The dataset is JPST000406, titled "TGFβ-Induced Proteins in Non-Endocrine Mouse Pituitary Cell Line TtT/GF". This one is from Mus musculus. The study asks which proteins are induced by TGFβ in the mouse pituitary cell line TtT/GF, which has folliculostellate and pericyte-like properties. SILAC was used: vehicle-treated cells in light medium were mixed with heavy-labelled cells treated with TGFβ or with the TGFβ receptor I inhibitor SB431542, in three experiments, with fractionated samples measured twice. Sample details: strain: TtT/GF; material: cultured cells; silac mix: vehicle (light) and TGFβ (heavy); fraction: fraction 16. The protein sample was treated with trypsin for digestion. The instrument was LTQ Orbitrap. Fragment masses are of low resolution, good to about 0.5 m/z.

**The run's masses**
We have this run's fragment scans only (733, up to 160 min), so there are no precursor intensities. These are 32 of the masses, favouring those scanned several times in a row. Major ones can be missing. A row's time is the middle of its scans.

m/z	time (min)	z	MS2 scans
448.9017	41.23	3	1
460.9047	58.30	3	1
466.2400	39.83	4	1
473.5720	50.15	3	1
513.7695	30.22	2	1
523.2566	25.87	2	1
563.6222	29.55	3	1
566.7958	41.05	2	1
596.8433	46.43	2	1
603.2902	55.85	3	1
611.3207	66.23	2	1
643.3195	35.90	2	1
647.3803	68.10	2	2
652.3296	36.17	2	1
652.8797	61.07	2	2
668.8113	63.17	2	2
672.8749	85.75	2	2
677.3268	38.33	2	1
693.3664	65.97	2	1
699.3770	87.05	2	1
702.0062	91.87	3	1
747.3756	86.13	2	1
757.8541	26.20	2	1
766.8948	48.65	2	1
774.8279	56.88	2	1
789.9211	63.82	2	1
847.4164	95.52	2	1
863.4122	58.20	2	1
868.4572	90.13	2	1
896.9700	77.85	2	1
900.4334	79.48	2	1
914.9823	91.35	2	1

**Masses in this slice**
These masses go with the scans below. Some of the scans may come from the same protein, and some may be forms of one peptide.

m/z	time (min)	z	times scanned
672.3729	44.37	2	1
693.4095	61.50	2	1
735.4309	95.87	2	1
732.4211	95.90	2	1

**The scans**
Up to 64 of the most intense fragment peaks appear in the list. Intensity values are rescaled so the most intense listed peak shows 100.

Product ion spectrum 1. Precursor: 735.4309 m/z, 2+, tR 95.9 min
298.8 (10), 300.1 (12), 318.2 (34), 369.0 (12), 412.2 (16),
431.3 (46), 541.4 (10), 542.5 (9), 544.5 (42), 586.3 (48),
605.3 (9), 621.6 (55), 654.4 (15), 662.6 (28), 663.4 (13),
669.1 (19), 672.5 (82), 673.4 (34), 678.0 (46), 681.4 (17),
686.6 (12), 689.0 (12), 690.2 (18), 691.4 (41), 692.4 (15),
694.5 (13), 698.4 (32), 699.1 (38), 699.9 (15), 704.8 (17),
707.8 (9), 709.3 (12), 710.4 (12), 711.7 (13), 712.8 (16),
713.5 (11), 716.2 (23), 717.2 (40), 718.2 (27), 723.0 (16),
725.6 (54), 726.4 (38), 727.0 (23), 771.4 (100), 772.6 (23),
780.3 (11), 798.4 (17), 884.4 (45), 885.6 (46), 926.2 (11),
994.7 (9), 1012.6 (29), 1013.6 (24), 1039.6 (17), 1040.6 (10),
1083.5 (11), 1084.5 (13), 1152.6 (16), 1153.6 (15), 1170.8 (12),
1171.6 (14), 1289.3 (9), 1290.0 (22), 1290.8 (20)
Best match: DLASAQLVQILHR[+6.0201] (prob. 99%)
Fragment matches: b(3) at 300.1, y(2) at 318.2, b(4)-18 at 369.0, y(3) at 431.3, y(4) at 544.5, b(6) at 586.3, y(11)^2 at 621.6, y(5)-18 at 654.4, y(5) at 672.5, y(5) M+1 at 673.4, y(12)^2 at 678.0, b(7)-18 at 681.4, b(7) at 699.1, y(6) at 771.4, y(6) M+1 at 772.6, b(8)-18 at 780.3, b(8) at 798.4, y(7) at 884.4, y(8) at 1012.6, b(10) at 1039.6, b(10) M+1 at 1040.6, y(9) at 1083.5, b(11) at 1152.6, b(11) M+1 at 1153.6, y(10) at 1170.8

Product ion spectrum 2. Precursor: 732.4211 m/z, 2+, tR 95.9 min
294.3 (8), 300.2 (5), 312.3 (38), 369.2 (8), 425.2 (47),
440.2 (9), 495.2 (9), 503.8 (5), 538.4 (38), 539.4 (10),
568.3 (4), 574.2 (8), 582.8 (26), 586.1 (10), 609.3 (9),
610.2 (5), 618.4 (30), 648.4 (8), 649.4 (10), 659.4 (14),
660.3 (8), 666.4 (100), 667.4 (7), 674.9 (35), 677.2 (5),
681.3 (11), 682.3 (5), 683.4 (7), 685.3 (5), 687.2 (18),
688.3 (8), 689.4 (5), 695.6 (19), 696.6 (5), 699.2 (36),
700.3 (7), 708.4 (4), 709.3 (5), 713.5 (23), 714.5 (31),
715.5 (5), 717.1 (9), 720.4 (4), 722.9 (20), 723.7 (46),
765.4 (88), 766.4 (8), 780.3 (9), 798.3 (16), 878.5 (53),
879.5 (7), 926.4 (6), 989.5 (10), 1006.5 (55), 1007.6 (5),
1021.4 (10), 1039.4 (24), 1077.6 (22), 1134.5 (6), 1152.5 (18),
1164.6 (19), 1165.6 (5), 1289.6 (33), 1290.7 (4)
Against scan 1, this peptide measures about 6.02 Da lighter. Recurring here: scan 1's b(3), b(6), b(7), b(8), b(10) and b(11). Moved by the same mass: scan 1's y(2) to 312.3, y(3) to 425.2, y(4) to 538.4, y(5) to 666.4, y(6) to 765.4.
Best match: DLASAQLVQILHR (prob. 99%)
Fragment matches: y(2)-18 at 294.3, b(3) at 300.2, y(2) at 312.3, b(4)-18 at 369.2, y(3) at 425.2, b(5)-18 at 440.2, y(8)^2 at 503.8, y(4) at 538.4, y(4) M+1 at 539.4, b(6)-18 at 568.3, y(10)^2 at 582.8, b(6) at 586.1, y(11)-18^2 at 609.3, y(11)^2 at 618.4, y(5)-18 at 648.4, y(5)-17 at 649.4, y(5) at 666.4, y(5) M+1 at 667.4, y(12)^2 at 674.9, b(7)-18 at 681.3, b(7) at 699.2, b(7) M+1 at 700.3, precursor-18^2 at 723.7, y(6) at 765.4, y(6) M+1 at 766.4, b(8)-18 at 780.3, b(8) at 798.3, y(7) at 878.5, y(7) M+1 at 879.5, b(9) at 926.4, y(8)-17 at 989.5, y(8) at 1006.5, y(8) M+1 at 1007.6, b(10)-18 at 1021.4, b(10) at 1039.4, y(9) at 1077.6, b(11)-18 at 1134.5, b(11) at 1152.5, y(10) at 1164.6, y(10) M+1 at 1165.6, b(12) at 1289.6, b(12) M+1 at 1290.7

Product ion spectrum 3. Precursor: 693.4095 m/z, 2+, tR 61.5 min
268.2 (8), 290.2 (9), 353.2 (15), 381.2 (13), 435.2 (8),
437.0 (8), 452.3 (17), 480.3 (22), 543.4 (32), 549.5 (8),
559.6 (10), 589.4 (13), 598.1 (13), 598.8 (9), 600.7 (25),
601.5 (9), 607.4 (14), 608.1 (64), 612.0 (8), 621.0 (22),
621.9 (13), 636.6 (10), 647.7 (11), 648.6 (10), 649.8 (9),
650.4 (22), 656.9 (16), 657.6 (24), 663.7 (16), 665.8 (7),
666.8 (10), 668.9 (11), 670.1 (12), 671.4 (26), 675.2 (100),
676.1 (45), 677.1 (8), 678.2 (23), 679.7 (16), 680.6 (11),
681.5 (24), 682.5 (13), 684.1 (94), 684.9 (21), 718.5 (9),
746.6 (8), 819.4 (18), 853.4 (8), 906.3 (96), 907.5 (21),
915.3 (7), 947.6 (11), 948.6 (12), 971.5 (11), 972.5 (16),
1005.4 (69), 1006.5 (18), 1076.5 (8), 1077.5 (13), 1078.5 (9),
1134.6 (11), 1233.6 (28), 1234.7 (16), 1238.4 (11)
Best match: GPLLVSTESHLVK[+6.0201] (prob. 98%)
Fragment matches: b(3) at 268.2, a(4) at 353.2, b(4) at 381.2, a(5) at 452.3, b(5) at 480.3, b(6)-18 at 549.5, y(5) at 589.4, precursor-18^2 at 684.1, y(7) at 819.4, y(8) at 906.3, y(8) M+1 at 907.5, y(9) at 1005.4, y(9) M+1 at 1006.5, b(11) at 1134.6, b(12) at 1233.6, b(12) M+1 at 1234.7

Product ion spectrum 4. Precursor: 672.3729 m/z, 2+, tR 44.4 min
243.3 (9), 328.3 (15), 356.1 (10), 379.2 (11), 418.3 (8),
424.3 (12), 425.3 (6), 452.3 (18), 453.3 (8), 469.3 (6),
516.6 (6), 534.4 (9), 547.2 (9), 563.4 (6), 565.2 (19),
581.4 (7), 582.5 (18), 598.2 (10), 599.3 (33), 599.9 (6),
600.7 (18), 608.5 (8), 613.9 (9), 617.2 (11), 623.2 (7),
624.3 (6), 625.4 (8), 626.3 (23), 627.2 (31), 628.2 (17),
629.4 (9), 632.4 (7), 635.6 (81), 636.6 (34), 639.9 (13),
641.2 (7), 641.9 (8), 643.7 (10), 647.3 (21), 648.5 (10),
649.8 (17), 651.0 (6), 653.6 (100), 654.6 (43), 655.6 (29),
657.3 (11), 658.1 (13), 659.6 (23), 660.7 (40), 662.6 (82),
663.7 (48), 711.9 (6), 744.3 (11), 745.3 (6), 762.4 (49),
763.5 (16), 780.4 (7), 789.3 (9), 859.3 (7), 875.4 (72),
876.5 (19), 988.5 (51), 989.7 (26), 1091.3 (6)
Best match: AGNILLNTEGHAK[+6.0201] (prob. 99%)
Fragment matches: b(3) at 243.3, a(4) at 328.3, b(4) at 356.1, y(4) at 418.3, b(5)-17 at 452.3, b(5) at 469.3, y(5) at 547.2, b(6) at 582.5, y(11)^2 at 608.5, y(7)-18 at 744.3, y(7)-18 M+1 at 745.3, y(7) at 762.4, y(7) M+1 at 763.5, b(8)-17 at 780.4, y(8) at 875.4, y(8) M+1 at 876.5, y(9) at 988.5, y(9) M+1 at 989.7

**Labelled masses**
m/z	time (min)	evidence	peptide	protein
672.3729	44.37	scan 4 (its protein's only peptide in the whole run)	AGNILLNTEGHAK[+6.0201]	Stk3 (or a close relative) (rests on one peptide)
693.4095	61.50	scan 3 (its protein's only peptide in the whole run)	GPLLVSTESHLVK[+6.0201]	Rrp7a (rests on one peptide)
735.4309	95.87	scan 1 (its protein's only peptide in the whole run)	DLASAQLVQILHR[+6.0201]	Rap1gds1 (rests on one peptide)
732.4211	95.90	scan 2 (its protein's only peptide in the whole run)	DLASAQLVQILHR	Rap1gds1 (rests on one peptide)